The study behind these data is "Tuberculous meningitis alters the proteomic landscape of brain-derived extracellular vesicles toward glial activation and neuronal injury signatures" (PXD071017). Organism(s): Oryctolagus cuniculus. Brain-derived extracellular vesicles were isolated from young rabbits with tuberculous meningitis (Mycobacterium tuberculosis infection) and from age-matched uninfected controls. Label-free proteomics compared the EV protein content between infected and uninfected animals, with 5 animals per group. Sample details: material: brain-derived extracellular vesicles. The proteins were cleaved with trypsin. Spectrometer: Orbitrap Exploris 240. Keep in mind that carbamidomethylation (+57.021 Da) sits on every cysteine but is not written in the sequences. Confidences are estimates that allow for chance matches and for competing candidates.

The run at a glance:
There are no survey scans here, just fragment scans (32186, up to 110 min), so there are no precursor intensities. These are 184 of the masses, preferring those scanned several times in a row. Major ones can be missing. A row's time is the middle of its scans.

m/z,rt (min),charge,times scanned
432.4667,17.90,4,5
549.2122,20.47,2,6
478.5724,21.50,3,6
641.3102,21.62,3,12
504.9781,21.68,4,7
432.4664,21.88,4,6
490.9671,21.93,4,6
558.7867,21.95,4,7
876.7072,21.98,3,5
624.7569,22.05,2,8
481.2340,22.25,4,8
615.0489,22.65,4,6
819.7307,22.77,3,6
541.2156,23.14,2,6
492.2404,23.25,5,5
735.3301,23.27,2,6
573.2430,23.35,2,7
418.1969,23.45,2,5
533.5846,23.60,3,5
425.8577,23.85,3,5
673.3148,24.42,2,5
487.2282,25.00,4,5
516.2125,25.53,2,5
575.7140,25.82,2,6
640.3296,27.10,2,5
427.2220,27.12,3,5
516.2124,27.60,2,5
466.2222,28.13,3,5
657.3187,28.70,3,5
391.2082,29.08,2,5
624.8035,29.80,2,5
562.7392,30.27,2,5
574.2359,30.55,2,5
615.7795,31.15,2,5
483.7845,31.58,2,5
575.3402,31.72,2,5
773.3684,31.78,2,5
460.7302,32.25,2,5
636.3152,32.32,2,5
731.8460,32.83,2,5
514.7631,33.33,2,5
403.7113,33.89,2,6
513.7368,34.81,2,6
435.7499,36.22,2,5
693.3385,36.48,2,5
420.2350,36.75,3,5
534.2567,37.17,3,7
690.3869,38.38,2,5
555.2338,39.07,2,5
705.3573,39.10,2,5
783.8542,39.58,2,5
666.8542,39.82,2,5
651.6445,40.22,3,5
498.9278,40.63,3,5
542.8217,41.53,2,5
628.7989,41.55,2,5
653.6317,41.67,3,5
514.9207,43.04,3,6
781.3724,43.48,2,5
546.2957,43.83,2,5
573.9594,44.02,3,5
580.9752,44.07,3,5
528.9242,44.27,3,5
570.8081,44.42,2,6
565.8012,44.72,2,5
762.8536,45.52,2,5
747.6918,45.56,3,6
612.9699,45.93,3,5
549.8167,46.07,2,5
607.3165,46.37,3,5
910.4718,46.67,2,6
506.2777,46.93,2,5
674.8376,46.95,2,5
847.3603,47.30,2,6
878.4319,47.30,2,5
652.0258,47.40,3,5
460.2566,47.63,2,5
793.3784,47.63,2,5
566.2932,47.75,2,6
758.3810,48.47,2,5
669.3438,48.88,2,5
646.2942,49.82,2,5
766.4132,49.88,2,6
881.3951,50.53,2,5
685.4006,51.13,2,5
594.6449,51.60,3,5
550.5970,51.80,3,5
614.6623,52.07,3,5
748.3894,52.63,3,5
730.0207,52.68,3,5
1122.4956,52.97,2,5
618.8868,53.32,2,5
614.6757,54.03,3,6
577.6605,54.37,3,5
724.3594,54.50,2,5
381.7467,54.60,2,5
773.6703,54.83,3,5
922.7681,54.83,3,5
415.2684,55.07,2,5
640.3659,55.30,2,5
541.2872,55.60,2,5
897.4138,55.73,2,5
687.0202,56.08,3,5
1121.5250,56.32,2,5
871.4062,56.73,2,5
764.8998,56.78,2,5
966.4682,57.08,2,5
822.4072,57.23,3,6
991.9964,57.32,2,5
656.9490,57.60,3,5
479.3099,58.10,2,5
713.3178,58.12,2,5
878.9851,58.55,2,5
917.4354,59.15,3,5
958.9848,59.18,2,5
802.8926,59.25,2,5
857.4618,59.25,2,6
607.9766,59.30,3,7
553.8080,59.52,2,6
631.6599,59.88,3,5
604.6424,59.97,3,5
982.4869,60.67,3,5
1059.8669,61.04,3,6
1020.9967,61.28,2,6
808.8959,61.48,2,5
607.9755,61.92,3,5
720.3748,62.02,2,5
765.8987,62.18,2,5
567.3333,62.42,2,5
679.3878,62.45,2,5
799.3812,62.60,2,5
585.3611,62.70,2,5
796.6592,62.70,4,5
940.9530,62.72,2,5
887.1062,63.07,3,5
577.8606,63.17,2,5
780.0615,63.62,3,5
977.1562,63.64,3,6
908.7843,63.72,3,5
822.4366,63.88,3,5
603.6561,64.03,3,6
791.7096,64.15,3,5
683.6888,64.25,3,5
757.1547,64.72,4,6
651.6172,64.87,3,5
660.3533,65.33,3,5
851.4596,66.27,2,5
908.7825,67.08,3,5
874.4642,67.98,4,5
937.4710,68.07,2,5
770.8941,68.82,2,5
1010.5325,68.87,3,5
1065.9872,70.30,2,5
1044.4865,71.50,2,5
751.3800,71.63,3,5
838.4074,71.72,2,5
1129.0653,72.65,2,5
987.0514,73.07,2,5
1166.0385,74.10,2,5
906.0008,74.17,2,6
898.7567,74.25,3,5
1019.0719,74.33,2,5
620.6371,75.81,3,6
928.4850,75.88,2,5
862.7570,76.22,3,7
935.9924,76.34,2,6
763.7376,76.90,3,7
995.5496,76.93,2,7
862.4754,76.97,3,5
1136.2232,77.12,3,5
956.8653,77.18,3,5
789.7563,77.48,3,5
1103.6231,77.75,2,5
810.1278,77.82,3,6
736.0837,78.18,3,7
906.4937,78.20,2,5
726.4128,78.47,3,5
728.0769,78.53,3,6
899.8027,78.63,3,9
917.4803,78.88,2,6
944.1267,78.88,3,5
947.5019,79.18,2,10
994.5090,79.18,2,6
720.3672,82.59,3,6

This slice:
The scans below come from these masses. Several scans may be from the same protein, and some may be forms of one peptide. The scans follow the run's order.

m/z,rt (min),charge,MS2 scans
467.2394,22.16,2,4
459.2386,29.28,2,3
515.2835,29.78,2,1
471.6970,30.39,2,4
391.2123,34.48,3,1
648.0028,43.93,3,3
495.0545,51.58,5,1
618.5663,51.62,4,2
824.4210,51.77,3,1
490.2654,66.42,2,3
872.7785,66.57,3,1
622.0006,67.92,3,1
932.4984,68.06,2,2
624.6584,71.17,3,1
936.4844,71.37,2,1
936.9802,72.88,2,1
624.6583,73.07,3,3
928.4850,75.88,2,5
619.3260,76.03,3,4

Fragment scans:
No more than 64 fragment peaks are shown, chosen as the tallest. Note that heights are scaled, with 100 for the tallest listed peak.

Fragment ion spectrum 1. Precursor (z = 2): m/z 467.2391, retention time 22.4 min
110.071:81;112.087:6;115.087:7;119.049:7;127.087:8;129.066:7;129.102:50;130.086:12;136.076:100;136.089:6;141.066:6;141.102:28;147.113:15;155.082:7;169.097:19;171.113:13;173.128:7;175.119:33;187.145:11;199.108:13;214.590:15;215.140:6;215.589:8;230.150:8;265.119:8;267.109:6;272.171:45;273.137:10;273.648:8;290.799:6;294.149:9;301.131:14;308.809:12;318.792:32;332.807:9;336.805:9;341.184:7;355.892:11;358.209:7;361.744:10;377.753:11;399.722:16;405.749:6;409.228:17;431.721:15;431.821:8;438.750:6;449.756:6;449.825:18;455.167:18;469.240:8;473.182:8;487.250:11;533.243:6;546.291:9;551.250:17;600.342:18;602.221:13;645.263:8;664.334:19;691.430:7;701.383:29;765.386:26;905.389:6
Marked peaks: 129.102 y1-H2O, 130.086 y1-NH3, 141.102 a2, 147.113 y1, 169.097 b2, 230.150 y2-CH4SO, 294.149 y2, 358.209 y3-CH4SO, 399.722 y7-CH4SO++, 431.721 y7++, 487.250 y4-CH4SO, 533.243 y4-H2O, 551.250 y4, 664.334 y5, 701.383 y6-CH4SO, 765.386 y6
Top hit: APTIEQM(ox)K
Confidence in the match: very strong

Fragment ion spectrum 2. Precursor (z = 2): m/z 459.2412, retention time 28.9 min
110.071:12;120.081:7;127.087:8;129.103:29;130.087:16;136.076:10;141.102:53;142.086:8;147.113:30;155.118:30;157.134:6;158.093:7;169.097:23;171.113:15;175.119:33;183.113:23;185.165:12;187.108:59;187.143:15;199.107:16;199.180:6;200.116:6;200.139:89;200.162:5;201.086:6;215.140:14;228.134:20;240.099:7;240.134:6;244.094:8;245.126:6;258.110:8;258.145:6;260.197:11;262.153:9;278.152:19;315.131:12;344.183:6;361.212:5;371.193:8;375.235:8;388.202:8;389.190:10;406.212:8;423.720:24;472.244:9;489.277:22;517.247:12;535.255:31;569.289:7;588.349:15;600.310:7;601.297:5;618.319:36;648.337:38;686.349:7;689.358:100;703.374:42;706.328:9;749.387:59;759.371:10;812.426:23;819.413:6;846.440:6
Compared with scan 1, the neutral mass is about 16.00 Da lighter. Shared peaks include scan 1's b2 and y1. Shifted by that mass, divided by the ion's charge: that scan's y2 to 278.152, y4 to 535.255, y5 to 648.337, y6 to 749.387, y7++ to 423.720.
Marked peaks: 129.103 y1-H2O, 130.087 y1-NH3, 141.102 a2, 147.113 y1, 169.097 b2, 278.152 y2, 344.183 internal TIE, 371.193 internal IEQ, 388.202 y3-H2O, 389.190 y3-NH3, 406.212 y3, 423.720 y7++, 517.247 y4-H2O, 535.255 y4, 569.289 internal PTIEQ, 648.337 y5, 749.387 y6, 846.440 y7
Top hit: APTIEQMK
Confidence in the match: very strong
Probable co-eluting peptide: NLAENISR (2+), giving 175.119 y1, 228.134 b2, 262.153 y2, 375.235 y3, 489.277 y4, 618.319 y5, 689.358 y6

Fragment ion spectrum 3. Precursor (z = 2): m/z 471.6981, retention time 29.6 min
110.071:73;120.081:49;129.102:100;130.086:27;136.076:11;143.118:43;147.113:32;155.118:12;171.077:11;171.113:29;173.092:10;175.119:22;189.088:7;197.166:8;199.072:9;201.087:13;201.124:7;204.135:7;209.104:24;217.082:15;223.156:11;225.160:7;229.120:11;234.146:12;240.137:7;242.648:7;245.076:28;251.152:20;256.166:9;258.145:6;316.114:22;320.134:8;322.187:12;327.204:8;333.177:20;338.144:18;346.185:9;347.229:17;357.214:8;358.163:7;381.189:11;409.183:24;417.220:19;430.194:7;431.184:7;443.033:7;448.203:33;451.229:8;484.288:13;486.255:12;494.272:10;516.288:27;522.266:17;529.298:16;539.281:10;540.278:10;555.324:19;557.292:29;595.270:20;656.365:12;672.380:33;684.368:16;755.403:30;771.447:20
Marked peaks: 120.081 imm F, 129.102 y1-H2O, 130.086 y1-NH3, 147.113 y1, 189.088 a2, 199.072 b2-H2O, 217.082 b2, 258.145 y2-H2O, 333.177 y3, 430.194 y4-H2O, 448.203 y4, 595.270 y5
Top hit: ESMFN(deam)GEK
Confidence in the match: very strong

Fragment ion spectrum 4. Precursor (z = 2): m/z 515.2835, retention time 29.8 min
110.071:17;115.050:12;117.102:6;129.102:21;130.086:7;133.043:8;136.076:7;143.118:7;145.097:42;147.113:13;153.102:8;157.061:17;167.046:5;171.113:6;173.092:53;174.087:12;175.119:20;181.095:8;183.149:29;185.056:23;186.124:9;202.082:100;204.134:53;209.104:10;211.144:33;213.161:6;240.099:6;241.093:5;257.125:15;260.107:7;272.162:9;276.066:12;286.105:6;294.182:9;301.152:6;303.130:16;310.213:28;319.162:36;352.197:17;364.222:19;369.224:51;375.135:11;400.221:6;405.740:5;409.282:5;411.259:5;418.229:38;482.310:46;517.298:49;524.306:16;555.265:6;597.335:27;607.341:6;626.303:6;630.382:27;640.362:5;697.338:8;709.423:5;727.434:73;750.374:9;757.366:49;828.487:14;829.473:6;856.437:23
Marked peaks: 129.102 y1-H2O, 130.086 y1-NH3, 147.113 y1, 174.087 a2, 183.149 internal PI-CO, 185.056 b2-NH3, 186.124 y2-H2O, 202.082 b2, 204.134 y2, 211.144 internal PI, 213.161 internal IV, 286.105 b3-NH3, 301.152 y3-H2O, 303.130 b3, 310.213 internal PIV, 319.162 y3, 364.222 y7++, 400.221 y4-H2O, 405.740 y8-H2O++, 409.282 internal PIVV, 411.259 internal TPIV, 418.229 y4, 517.298 y5, 524.306 internal PIVVD, 630.382 y6, 709.423 y7-H2O, 727.434 y7, 828.487 y8
Top hit: SNTPIVVDGK
Confidence in the match: very strong
Probable co-eluting peptide: TAVCDIPPR (2+), giving 173.092 b2, 175.119 y1, 272.162 b3, 369.224 y3, 482.310 y4, 597.335 y5, 757.366 y6, 856.437 y7

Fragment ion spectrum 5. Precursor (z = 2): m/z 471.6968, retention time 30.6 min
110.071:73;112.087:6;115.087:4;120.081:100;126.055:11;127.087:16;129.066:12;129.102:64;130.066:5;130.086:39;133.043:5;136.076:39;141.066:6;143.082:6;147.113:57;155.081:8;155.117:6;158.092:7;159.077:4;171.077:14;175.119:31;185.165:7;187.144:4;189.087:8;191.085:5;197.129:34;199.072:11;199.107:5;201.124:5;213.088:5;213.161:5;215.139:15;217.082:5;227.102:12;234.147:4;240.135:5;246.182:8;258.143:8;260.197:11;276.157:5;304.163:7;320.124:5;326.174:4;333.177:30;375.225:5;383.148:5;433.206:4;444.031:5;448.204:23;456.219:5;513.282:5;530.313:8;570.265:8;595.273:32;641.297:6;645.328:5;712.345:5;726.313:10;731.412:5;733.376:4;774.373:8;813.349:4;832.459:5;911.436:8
The same precursor as scan 3. The peaks in common include that scan's b2, y1, y3, y4 and y5.
Marked peaks: 120.081 imm F, 129.102 y1-H2O, 130.086 y1-NH3, 147.113 y1, 189.087 a2, 199.072 b2-H2O, 217.082 b2, 258.143 y2-H2O, 276.157 y2, 320.124 a3, 333.177 y3, 448.204 y4, 595.273 y5, 726.313 y6, 813.349 y7
Top hit: ESMFN(deam)GEK
Confidence in the match: very strong

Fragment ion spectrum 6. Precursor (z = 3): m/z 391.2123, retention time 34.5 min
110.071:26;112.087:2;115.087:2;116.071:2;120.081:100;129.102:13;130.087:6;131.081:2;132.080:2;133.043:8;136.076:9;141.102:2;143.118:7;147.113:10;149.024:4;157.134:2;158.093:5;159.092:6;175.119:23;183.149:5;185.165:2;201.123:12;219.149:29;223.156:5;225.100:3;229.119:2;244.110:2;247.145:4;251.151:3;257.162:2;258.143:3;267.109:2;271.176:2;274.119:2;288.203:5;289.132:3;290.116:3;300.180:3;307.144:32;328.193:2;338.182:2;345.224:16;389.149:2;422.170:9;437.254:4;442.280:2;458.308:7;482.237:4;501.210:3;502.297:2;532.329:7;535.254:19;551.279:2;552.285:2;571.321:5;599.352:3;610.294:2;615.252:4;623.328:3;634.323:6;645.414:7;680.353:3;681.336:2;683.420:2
Marked peaks: 110.071 imm H, 112.087 imm R-NH3, 120.081 imm F, 158.093 y1-NH3, 175.119 y1, 225.100 internal SH, 267.109 internal HE, 271.176 y2-NH3, 288.203 y2, 345.224 y3, 458.308 y4, 501.210 b4, 615.252 b5
Top hit: FSHENVIGIR
Confidence in the match: very strong

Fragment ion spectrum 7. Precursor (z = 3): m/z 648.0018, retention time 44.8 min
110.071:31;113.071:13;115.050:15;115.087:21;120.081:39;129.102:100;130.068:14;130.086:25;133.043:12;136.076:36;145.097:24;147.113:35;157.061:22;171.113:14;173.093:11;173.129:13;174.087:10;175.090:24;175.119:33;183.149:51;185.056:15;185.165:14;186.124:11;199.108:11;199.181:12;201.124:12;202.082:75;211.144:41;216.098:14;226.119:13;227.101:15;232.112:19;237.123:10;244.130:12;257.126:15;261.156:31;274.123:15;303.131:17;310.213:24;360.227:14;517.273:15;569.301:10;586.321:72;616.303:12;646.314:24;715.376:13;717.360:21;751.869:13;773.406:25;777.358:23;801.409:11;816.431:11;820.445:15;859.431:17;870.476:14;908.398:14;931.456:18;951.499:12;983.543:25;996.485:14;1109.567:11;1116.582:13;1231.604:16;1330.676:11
Relative to scan 4, this peptide measures about 912.43 Da heavier. Shared peaks include that scan's b2, b3 and y1. Shifted by that mass, divided by the ion's charge: scan 4's y2 to 1116.582 (y10 here), y3 to 1231.604 (y11 here), y4 to 1330.676 (y12 here), y7++ to 820.445 (y15++ here).
Marked peaks: 129.102 y1-H2O, 130.086 y1-NH3, 147.113 y1, 174.087 a2, 185.056 b2-NH3, 202.082 b2, 244.130 y2-NH3, 261.156 y2, 303.131 b3, 310.213 internal PIV, 360.227 y3, 569.301 y5-NH3, 586.321 y5, 616.303 y11++, 715.376 y13++, 717.360 y6, 816.431 y7, 820.445 y15++, 931.456 y8, 1116.582 y10, 1231.604 y11, 1330.676 y12
Top hit: SNTPIVVDGKDVMPEVNK
Confidence in the match: very strong

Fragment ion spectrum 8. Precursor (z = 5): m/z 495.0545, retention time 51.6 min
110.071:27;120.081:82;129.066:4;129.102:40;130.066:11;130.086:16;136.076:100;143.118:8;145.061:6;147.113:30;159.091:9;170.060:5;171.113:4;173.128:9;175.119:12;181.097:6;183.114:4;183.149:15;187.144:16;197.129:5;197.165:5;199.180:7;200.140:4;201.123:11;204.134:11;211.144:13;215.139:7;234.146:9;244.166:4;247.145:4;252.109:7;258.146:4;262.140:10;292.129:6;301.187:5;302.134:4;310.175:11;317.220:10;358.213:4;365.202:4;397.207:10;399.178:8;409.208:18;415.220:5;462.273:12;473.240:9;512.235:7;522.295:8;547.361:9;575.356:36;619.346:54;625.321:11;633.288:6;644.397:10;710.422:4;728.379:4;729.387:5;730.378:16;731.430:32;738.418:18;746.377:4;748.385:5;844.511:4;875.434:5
Marked peaks: 110.071 imm H, 120.081 imm F, 129.102 y1-H2O, 130.086 y1-NH3, 136.076 imm Y, 147.113 y1, 234.146 y2, 397.207 y3, 399.178 b3, 512.235 y4, 625.321 y5, 633.288 b5
Top hit: FNHFSLTLNTNHGHILLDYSK
Confidence in the match: strong
Probable co-eluting peptide: SGLSDVILGK (2+), giving 145.061 b2, 204.134 y2, 258.146 b3, 317.220 y3, 644.397 y6, 731.430 y7, 844.511 y8

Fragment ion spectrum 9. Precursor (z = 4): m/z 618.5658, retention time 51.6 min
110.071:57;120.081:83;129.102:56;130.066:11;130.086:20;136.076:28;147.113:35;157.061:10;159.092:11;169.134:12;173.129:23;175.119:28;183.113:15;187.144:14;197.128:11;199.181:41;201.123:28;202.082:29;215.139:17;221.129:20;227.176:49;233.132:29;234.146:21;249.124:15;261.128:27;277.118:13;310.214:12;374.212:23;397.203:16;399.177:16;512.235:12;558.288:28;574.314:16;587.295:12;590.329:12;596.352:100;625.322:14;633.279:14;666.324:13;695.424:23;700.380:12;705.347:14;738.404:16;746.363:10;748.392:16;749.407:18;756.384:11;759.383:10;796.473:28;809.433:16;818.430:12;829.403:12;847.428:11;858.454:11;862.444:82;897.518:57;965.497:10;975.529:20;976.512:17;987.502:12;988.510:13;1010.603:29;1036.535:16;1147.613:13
Same neutral mass as scan 8, at another charge and at about the same time. Shared peaks include that scan's b3, b5, y1, y2, y4 and y5.
Marked peaks: 110.071 imm H, 120.081 imm F, 129.102 y1-H2O, 130.086 y1-NH3, 136.076 imm Y, 147.113 y1, 234.146 y2, 399.177 b3, 512.235 y4, 625.322 y5, 633.279 b5, 738.404 y6, 746.363 b6, 756.384 y13++, 829.403 b7-H2O
Top hit: FNHFSLTLNTNHGHILLDYSK
Confidence in the match: very strong
Probable co-eluting peptide: ILITTVPPNLR (2+), giving 175.119 y1, 227.176 b2, 596.352 y5, 695.424 y6, 796.473 y7, 897.518 y8, 1010.603 y9

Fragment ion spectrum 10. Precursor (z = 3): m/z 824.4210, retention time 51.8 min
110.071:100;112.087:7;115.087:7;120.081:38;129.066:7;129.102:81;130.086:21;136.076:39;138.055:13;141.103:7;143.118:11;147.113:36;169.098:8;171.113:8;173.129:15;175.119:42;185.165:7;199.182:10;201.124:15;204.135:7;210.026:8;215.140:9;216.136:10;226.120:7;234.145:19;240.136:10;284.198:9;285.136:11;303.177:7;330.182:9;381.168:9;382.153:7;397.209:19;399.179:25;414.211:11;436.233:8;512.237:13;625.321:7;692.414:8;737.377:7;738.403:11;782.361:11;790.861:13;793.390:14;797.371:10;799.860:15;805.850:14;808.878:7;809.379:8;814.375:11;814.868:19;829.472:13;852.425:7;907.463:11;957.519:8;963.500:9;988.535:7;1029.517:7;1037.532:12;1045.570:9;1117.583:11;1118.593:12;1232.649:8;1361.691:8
Same neutral mass as scan 8, in a different charge state and at about the same time. Recurring here: that scan's b3, y1, y2, y3, y4 and y5.
Marked peaks: 110.071 imm H, 120.081 imm F, 129.102 y1-H2O, 130.086 y1-NH3, 136.076 imm Y, 147.113 y1, 173.129 internal SL-CO, 201.124 internal SL, 215.140 internal LT, 216.136 y2-H2O, 234.145 y2, 285.136 internal HF, 381.168 b3-H2O, 382.153 b3-NH3, 397.209 y3, 399.179 b3, 512.237 y4, 625.321 y5, 738.403 y6, 963.500 y17++, 1029.517 b18-NH3++, 1045.570 y9
Top hit: FNHFSLTLNTNHGHILLDYSK
Confidence in the match: very strong

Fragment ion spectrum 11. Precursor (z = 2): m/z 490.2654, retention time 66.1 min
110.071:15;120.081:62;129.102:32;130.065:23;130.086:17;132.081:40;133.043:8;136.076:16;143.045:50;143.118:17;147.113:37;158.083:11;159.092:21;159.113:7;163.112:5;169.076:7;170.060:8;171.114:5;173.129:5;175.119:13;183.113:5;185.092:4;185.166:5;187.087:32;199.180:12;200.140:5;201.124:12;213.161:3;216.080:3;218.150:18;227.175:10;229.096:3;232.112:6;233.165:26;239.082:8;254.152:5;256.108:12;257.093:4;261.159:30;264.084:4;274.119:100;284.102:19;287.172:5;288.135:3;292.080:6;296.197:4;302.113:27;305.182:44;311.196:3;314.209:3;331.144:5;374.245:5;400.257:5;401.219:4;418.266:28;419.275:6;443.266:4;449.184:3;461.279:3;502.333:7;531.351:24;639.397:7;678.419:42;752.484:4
Marked peaks: 120.081 imm F, 129.102 y1-H2O, 130.086 y1-NH3, 147.113 y1, 159.092 imm W, 199.180 internal LL-CO, 200.140 y2-H2O, 201.124 y2-NH3, 218.150 y2, 227.175 internal LL, 233.165 internal FL-CO, 261.159 internal FL, 274.119 a2, 284.102 b2-H2O, 287.172 y3-H2O, 296.197 internal LLS-H2O, 302.113 b2, 305.182 y3, 314.209 internal LLS, 374.245 internal FLL, 400.257 y4-H2O, 418.266 y4, 449.184 b3, 461.279 internal FLLS, 531.351 y5, 678.419 y6
Top hit: DWFLLSAK
Confidence in the match: very strong

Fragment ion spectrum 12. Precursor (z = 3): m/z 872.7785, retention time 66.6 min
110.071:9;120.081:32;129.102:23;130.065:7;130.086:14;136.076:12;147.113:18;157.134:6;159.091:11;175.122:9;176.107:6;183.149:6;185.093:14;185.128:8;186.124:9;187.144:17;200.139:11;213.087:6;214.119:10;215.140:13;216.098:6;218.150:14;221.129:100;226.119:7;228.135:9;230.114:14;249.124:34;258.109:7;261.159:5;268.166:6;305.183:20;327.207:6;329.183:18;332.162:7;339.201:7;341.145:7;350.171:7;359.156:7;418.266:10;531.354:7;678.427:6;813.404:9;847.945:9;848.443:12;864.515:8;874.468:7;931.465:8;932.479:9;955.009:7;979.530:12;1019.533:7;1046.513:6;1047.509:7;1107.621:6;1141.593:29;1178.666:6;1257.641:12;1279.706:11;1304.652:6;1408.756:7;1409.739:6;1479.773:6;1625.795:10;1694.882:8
Against scan 11, this peptide measures about 1636.80 Da heavier. Recurring here: scan 11's y1, y2, y3, y4, y5 and y6.
Marked peaks: 120.081 imm F, 129.102 y1-H2O, 130.086 y1-NH3, 147.113 y1, 159.091 imm W, 187.144 internal TI-CO, 200.139 y2-H2O, 215.140 internal TI, 216.098 internal TN, 218.150 y2, 221.129 a2, 230.114 internal TQ, 249.124 b2, 258.109 internal QE, 261.159 internal FL, 305.183 y3, 329.183 internal ITN, 332.162 b3-H2O, 341.145 internal TQE-H2O, 350.171 b3, 359.156 internal TQE, 418.266 y4, 531.354 y5, 678.427 y6, 847.945 y15++, 848.443 y15++ M+1, 864.515 y7, 955.009 y17++, 979.530 y8, 1019.533 y18++, 1107.621 y9, 1178.666 y10, 1279.706 y11, 1408.756 y12, 1479.773 y13, 1694.882 y15
Top hit: TFTTQETITNAETAKDWFLLSAK
Confidence in the match: very strong

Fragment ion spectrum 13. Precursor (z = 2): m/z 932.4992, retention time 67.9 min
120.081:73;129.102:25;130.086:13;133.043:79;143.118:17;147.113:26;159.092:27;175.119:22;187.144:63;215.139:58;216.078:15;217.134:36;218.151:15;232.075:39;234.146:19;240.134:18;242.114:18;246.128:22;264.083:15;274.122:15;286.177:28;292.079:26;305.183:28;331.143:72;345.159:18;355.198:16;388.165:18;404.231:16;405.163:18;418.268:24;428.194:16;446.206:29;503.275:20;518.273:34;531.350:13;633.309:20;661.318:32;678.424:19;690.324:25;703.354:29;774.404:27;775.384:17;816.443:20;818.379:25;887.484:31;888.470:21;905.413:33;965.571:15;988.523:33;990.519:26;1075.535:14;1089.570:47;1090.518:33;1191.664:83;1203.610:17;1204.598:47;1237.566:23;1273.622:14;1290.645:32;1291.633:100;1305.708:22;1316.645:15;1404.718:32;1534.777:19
Marked peaks: 120.081 imm F, 129.102 y1-H2O, 130.086 y1-NH3, 133.043 imm C(cam), 147.113 y1, 187.144 a2, 215.139 b2, 234.146 y2, 286.177 b3, 305.183 y3, 345.159 internal LAC, 388.165 internal CLN, 418.268 y4, 428.194 b4-H2O, 446.206 b4, 531.350 y5, 661.318 internal PESSLF, 678.424 y6, 965.571 y9, 1191.664 y11, 1305.708 y12
Top hit: TLACLNPESSLFIIASK
Confidence in the match: very strong
Probable co-eluting peptide: AVCMLSNTTAIAEAWAR (2+), giving 175.119 y1, 331.143 b3, 503.275 y4, 703.354 y6, 816.443 y7, 988.523 y9, 1089.570 y10, 1203.610 y11, 1290.645 y12, 1534.777 y14

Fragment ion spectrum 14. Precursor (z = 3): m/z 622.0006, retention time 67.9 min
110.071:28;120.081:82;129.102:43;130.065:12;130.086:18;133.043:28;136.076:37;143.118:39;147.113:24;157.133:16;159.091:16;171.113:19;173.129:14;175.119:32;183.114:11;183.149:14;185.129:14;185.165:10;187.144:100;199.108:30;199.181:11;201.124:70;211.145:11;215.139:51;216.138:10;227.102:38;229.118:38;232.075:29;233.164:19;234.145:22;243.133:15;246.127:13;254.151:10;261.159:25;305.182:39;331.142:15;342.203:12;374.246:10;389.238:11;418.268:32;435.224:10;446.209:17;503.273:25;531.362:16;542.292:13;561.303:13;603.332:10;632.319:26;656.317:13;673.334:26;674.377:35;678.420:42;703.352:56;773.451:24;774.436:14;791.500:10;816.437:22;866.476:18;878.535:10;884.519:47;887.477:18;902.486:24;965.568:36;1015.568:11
Same neutral mass as scan 13, at another charge and at about the same time. Recurring here: that scan's b2, b4, y1, y2, y3, y4, y6 and y9.
Marked peaks: 120.081 imm F, 129.102 y1-H2O, 130.086 y1-NH3, 133.043 imm C(cam), 147.113 y1, 187.144 a2, 201.124 y4-NH3++, 215.139 b2, 216.138 y2-H2O, 234.145 y2, 305.182 y3, 374.246 internal LFI, 418.268 y4, 435.224 internal SSLF, 446.209 b4, 673.334 b6, 678.420 y6, 791.500 y7, 878.535 y8, 965.568 y9
Top hit: TLACLNPESSLFIIASK
Confidence in the match: very strong

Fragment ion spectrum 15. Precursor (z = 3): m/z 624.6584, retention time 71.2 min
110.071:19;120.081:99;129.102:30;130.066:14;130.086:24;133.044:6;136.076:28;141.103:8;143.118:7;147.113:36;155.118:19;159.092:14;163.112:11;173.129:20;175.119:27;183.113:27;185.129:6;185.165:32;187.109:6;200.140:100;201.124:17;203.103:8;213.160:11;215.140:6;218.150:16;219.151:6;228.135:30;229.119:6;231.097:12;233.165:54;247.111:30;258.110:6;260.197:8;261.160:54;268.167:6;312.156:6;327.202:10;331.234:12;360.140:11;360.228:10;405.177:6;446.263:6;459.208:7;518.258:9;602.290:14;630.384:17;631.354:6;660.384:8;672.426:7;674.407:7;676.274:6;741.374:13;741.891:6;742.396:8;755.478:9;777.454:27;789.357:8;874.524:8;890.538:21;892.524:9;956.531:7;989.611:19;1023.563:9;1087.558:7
Marked peaks: 110.071 imm H, 129.102 y1-H2O, 130.086 y1-NH3, 147.113 y1, 200.140 a2, 201.124 y2-NH3, 218.150 y2, 219.151 y2 M+1, 228.135 b2, 327.202 b3, 331.234 y3, 360.140 internal TEE, 446.263 y4, 459.208 internal VTEE, 518.258 b9-H2O++, 672.426 y6, 892.524 y8-CH4SO, 956.531 y8, 1023.563 y9-CH4SO, 1087.558 y9
Top hit: NLVTEEVMHM(ox)LLDLAK
Confidence in the match: strong
Other contenders: NLVTEEVM(ox)HMLLDLAK - very weak
Positional isomers that this scan does not fully resolve.

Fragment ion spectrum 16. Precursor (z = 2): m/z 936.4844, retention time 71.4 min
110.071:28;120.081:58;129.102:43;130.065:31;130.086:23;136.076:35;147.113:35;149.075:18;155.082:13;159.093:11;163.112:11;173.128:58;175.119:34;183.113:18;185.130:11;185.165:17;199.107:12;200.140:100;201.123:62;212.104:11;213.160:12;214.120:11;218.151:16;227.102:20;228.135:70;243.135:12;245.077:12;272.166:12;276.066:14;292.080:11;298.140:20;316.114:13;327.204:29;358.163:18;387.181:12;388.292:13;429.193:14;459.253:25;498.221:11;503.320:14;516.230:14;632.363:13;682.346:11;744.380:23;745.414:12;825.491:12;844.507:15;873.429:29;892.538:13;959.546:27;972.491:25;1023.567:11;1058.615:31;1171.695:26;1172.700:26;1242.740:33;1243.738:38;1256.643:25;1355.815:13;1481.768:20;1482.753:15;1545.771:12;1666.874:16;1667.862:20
The same neutral mass as scan 15, at another charge and at about the same time. A modification may sit on another residue here, which would move the fragments between the two sites. Recurring here: that scan's b2, b3, y1 and y2.
Marked peaks: 110.071 imm H, 129.102 y1-H2O, 130.086 y1-NH3, 147.113 y1, 200.140 a2, 201.123 y2-NH3, 218.151 y2, 228.135 b2, 327.204 b3, 358.163 internal EEV, 1023.567 y9-CH4SO, 1481.768 y13-CH4SO, 1545.771 y13
Top hit: NLVTEEVM(ox)HMLLDLAK
Confidence in the match: weak
Other contenders: NLVTEEVMHM(ox)LLDLAK - very weak
Positional isomers that this scan does not fully resolve.
Probable co-eluting peptide: SLADELALVDVLEDKLK (2+), giving 388.292 y3, 503.320 y4, 516.230 b5, 632.363 y5, 959.546 y8, 1058.615 y9, 1171.695 y10, 1242.740 y11, 1355.815 y12

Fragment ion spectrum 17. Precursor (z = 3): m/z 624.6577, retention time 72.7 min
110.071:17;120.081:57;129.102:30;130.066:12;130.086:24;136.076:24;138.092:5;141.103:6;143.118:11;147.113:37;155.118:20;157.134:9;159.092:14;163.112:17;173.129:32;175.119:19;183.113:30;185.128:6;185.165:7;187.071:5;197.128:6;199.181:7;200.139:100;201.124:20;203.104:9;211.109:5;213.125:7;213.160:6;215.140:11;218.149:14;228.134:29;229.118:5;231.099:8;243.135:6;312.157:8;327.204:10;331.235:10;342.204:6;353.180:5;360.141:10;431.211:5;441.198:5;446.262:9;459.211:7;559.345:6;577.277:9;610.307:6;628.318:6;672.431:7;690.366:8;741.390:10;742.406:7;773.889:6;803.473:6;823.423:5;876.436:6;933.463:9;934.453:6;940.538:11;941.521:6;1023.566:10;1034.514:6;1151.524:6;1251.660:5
The same precursor as scan 15, but 2 min later. A modification may sit on another residue here, which would move the fragments between the two sites. Recurring here: scan 15's b2, b3, y1, y2, y3, y4 and y6.
Marked peaks: 110.071 imm H, 129.102 y1-H2O, 130.086 y1-NH3, 147.113 y1, 200.139 a2, 201.124 y2-NH3, 211.109 b2-NH3, 218.149 y2, 228.134 b2, 327.204 b3, 331.235 y3, 342.204 internal LLD, 360.141 internal TEE, 446.262 y4, 459.211 internal VTEE, 559.345 y5, 672.431 y6, 803.473 y7, 940.538 y8, 1023.566 y9-CH4SO
Top hit: NLVTEEVM(ox)HMLLDLAK
Confidence in the match: very strong

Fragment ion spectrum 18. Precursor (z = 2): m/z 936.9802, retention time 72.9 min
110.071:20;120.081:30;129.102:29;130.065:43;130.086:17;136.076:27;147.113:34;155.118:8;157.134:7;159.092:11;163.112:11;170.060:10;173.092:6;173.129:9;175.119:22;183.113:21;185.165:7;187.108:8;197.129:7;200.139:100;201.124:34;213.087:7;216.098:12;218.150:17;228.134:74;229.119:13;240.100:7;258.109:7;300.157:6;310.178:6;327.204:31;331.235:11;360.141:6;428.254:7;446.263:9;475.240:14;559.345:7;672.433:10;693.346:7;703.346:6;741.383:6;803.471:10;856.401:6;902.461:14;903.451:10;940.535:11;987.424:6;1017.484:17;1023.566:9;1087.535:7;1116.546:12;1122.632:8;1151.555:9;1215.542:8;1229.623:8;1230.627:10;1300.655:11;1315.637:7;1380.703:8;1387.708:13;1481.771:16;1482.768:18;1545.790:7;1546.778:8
Marked peaks: 110.071 imm H, 129.102 y1-H2O, 130.086 y1-NH3, 147.113 y1, 200.139 a2, 201.124 y2-NH3, 218.150 y2, 228.134 b2, 229.119 internal EV, 300.157 internal DLA, 310.178 b3-NH3, 327.204 b3, 331.235 y3, 360.141 internal TEE, 428.254 b4, 446.263 y4, 559.345 y5, 672.433 y6, 803.471 y7, 940.535 y8, 1023.566 y9-CH4SO, 1122.632 y10-CH4SO, 1481.771 y13-CH4SO, 1482.768 y13-CH4SO M+1, 1545.790 y13
Top hit: NLVTEEVM(ox)HMLLDLAK with an M+1 precursor
Confidence in the match: very strong

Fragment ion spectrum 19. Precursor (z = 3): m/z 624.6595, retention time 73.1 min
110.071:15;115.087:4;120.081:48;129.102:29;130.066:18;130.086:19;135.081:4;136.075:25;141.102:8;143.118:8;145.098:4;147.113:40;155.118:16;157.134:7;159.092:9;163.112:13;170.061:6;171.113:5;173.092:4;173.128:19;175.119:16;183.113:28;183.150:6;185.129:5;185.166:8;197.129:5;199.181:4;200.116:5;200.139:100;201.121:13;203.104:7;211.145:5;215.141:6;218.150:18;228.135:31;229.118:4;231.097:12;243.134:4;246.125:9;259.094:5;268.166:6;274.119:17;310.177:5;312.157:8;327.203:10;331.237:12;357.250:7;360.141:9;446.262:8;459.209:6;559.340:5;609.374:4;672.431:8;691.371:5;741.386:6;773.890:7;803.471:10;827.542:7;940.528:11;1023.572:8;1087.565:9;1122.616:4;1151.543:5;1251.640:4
Same precursor as scan 15, but 2 min later. A modification may sit on another residue here, which would move the fragments between the two sites. Shared peaks include that scan's b2, b3, y1, y2, y3, y4, y6 and y9.
Marked peaks: 110.071 imm H, 129.102 y1-H2O, 130.086 y1-NH3, 147.113 y1, 157.134 internal LA-CO, 185.129 internal LA, 200.139 a2, 201.121 y2-NH3, 203.104 internal TE-CO, 218.150 y2, 228.135 b2, 229.118 internal EV, 231.097 internal TE, 259.094 internal EE, 310.177 b3-NH3, 327.203 b3, 331.237 y3, 360.141 internal TEE, 446.262 y4, 459.209 internal VTEE, 559.340 y5, 672.431 y6, 803.471 y7, 940.528 y8, 1023.572 y9-CH4SO, 1087.565 y9
Top hit: NLVTEEVM(ox)HMLLDLAK
Confidence in the match: very strong

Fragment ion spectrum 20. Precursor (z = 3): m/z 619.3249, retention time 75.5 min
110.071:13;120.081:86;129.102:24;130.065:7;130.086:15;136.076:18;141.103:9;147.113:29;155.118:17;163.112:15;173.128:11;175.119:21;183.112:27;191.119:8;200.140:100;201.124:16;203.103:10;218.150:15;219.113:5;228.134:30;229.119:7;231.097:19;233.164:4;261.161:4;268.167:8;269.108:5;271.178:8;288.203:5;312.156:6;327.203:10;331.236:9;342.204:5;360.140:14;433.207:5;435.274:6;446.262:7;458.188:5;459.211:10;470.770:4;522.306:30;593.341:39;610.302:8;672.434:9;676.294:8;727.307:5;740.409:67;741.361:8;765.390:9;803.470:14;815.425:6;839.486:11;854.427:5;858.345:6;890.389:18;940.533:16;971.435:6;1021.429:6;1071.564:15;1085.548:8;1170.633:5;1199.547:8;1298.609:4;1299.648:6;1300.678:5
Against scan 17, the neutral mass is about 16.00 Da lighter. The peaks in common include scan 17's b3, y1, y2, y3, y4, y6, y7 and y8.
Marked peaks: 110.071 imm H, 129.102 y1-H2O, 130.086 y1-NH3, 147.113 y1, 200.140 a2, 201.124 y2-NH3, 218.150 y2, 228.134 b2, 327.203 b3, 331.236 y3, 342.204 internal LLD, 360.140 internal TEE, 446.262 y4, 459.211 internal VTEE, 470.770 y8++, 672.434 y6, 765.390 y13++, 803.470 y7, 940.533 y8, 1071.564 y9, 1170.633 y10
Top hit: NLVTEEVMHMLLDLAK
Confidence in the match: very strong

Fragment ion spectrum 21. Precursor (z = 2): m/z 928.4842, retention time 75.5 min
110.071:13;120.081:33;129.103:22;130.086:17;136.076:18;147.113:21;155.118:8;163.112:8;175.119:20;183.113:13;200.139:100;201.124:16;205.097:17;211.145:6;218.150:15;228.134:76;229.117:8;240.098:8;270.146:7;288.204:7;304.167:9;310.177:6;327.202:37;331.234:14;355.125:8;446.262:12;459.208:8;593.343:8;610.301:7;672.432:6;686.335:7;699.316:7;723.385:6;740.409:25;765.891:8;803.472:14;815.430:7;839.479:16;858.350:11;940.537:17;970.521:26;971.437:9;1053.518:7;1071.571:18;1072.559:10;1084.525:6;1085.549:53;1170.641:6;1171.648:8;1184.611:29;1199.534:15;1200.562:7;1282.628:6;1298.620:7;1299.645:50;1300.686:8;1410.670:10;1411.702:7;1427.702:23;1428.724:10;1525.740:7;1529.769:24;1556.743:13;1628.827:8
The same neutral mass as scan 20, at another charge and at about the same time. Shared peaks include that scan's y2, y3, y4, y6, y7, y8, y9 and y10.
Marked peaks: 110.071 imm H, 129.103 y1-H2O, 130.086 y1-NH3, 147.113 y1, 200.139 a2, 201.124 y2-NH3, 218.150 y2, 228.134 b2, 229.117 internal EV, 310.177 b3-NH3, 327.202 b3, 331.234 y3, 446.262 y4, 459.208 internal VTEE, 672.432 y6, 686.335 b6, 803.472 y7, 940.537 y8, 1071.571 y9, 1170.641 y10, 1171.648 y10 M+1, 1411.702 y12-NH3, 1428.724 y12, 1525.740 b13, 1529.769 y13, 1628.827 y14
Top hit: NLVTEEVMHMLLDLAK
Confidence in the match: very strong

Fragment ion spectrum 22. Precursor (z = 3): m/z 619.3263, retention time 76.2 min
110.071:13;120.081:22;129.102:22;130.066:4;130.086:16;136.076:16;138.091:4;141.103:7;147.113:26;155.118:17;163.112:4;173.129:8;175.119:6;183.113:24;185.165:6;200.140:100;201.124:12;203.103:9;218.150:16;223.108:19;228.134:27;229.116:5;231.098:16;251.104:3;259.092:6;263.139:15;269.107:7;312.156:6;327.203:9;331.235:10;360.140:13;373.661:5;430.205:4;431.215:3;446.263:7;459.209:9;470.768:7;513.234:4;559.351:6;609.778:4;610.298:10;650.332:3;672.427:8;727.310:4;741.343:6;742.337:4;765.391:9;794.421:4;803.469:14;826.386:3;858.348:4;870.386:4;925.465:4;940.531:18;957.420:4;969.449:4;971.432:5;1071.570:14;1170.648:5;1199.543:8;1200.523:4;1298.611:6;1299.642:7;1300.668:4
Same neutral mass as scan 21, at another charge. The peaks in common include scan 21's y2, y3, y4, y6, y7, y8, y9 and y10.
Marked peaks: 110.071 imm H, 129.102 y1-H2O, 130.086 y1-NH3, 147.113 y1, 200.140 a2, 201.124 y2-NH3, 203.103 internal TE-CO, 218.150 y2, 228.134 b2, 229.116 internal EV, 231.098 internal TE, 259.092 internal EE, 269.107 internal MH, 327.203 b3, 331.235 y3, 360.140 internal TEE, 446.263 y4, 459.209 internal VTEE, 470.768 y8++, 513.234 internal MHML, 559.351 y5, 672.427 y6, 765.391 y13++, 803.469 y7, 940.531 y8, 1071.570 y9, 1170.648 y10
Top hit: NLVTEEVMHMLLDLAK
Confidence in the match: very strong

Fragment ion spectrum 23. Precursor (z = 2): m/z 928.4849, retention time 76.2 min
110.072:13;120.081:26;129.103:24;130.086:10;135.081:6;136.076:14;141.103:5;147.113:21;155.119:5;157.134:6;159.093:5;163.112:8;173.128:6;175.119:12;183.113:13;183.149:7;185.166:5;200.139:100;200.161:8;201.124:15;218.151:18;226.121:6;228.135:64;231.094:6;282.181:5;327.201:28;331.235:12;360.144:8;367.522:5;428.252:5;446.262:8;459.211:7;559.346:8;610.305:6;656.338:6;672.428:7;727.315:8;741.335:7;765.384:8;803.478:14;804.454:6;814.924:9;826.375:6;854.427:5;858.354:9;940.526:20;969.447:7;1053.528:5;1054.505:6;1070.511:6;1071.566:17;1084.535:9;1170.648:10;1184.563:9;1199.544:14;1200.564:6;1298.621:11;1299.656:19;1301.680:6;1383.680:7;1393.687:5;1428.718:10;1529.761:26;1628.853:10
Same precursor as scan 21. Shared peaks include scan 21's y6, y7, y8, y9, y10, y12, y13 and y14.
Marked peaks: 110.072 imm H, 129.103 y1-H2O, 130.086 y1-NH3, 147.113 y1, 200.139 a2, 201.124 y2-NH3, 218.151 y2, 228.135 b2, 327.201 b3, 331.235 y3, 428.252 b4, 446.262 y4, 459.211 internal VTEE, 559.346 y5, 672.428 y6, 765.384 y13++, 803.478 y7, 814.924 y14++, 940.526 y8, 1071.566 y9, 1170.648 y10, 1184.563 b10, 1299.656 y11, 1393.687 b12-NH3, 1428.718 y12, 1529.761 y13, 1628.853 y14
Top hit: NLVTEEVMHMLLDLAK
Confidence in the match: very strong

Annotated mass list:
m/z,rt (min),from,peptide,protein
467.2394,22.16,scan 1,APTIEQM(ox)K,MAPK1
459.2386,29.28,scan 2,APTIEQMK,MAPK1
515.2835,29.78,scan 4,SNTPIVVDGK,GPI
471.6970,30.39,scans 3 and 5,ESMFN(deam)GEK,GPI
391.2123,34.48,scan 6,FSHENVIGIR,a variant or close relative of MAPK1
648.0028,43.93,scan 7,SNTPIVVDGKDVMPEVNK,GPI
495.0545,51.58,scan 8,FNHFSLTLNTNHGHILLDYSK,GPI
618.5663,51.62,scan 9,FNHFSLTLNTNHGHILLDYSK,GPI
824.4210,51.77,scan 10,FNHFSLTLNTNHGHILLDYSK,GPI
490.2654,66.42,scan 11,DWFLLSAK,GPI
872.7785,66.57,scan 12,TFTTQETITNAETAKDWFLLSAK,GPI
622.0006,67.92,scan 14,TLACLNPESSLFIIASK,GPI
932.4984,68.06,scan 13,TLACLNPESSLFIIASK,GPI
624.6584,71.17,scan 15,NLVTEEVMHM(ox)LLDLAK (site uncertain),GPI
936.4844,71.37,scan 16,NLVTEEVM(ox)HMLLDLAK (site uncertain),GPI
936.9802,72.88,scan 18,NLVTEEVM(ox)HMLLDLAK with an M+1 precursor,GPI
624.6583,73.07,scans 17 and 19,NLVTEEVM(ox)HMLLDLAK,GPI
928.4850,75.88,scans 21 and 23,NLVTEEVMHMLLDLAK,GPI
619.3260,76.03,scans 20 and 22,NLVTEEVMHMLLDLAK,GPI

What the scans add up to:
- Scans 1, 2 and 6: 2 peptides of mitogen-activated protein kinase (MAPK1, G1T5Y1) or of its close relatives.
- Scans 3, 4, 5, 7, 8, 9, 10, 11, 12, 13, 14, 15, 16, 17, 18, 19, 20, 21, 22 and 23: 8 peptides of Glucose-6-phosphate isomerase (GPI, Q9N1E2). These scans cover residues 37-73, 82-89, 107-124 and 195-234 of its 558 residues.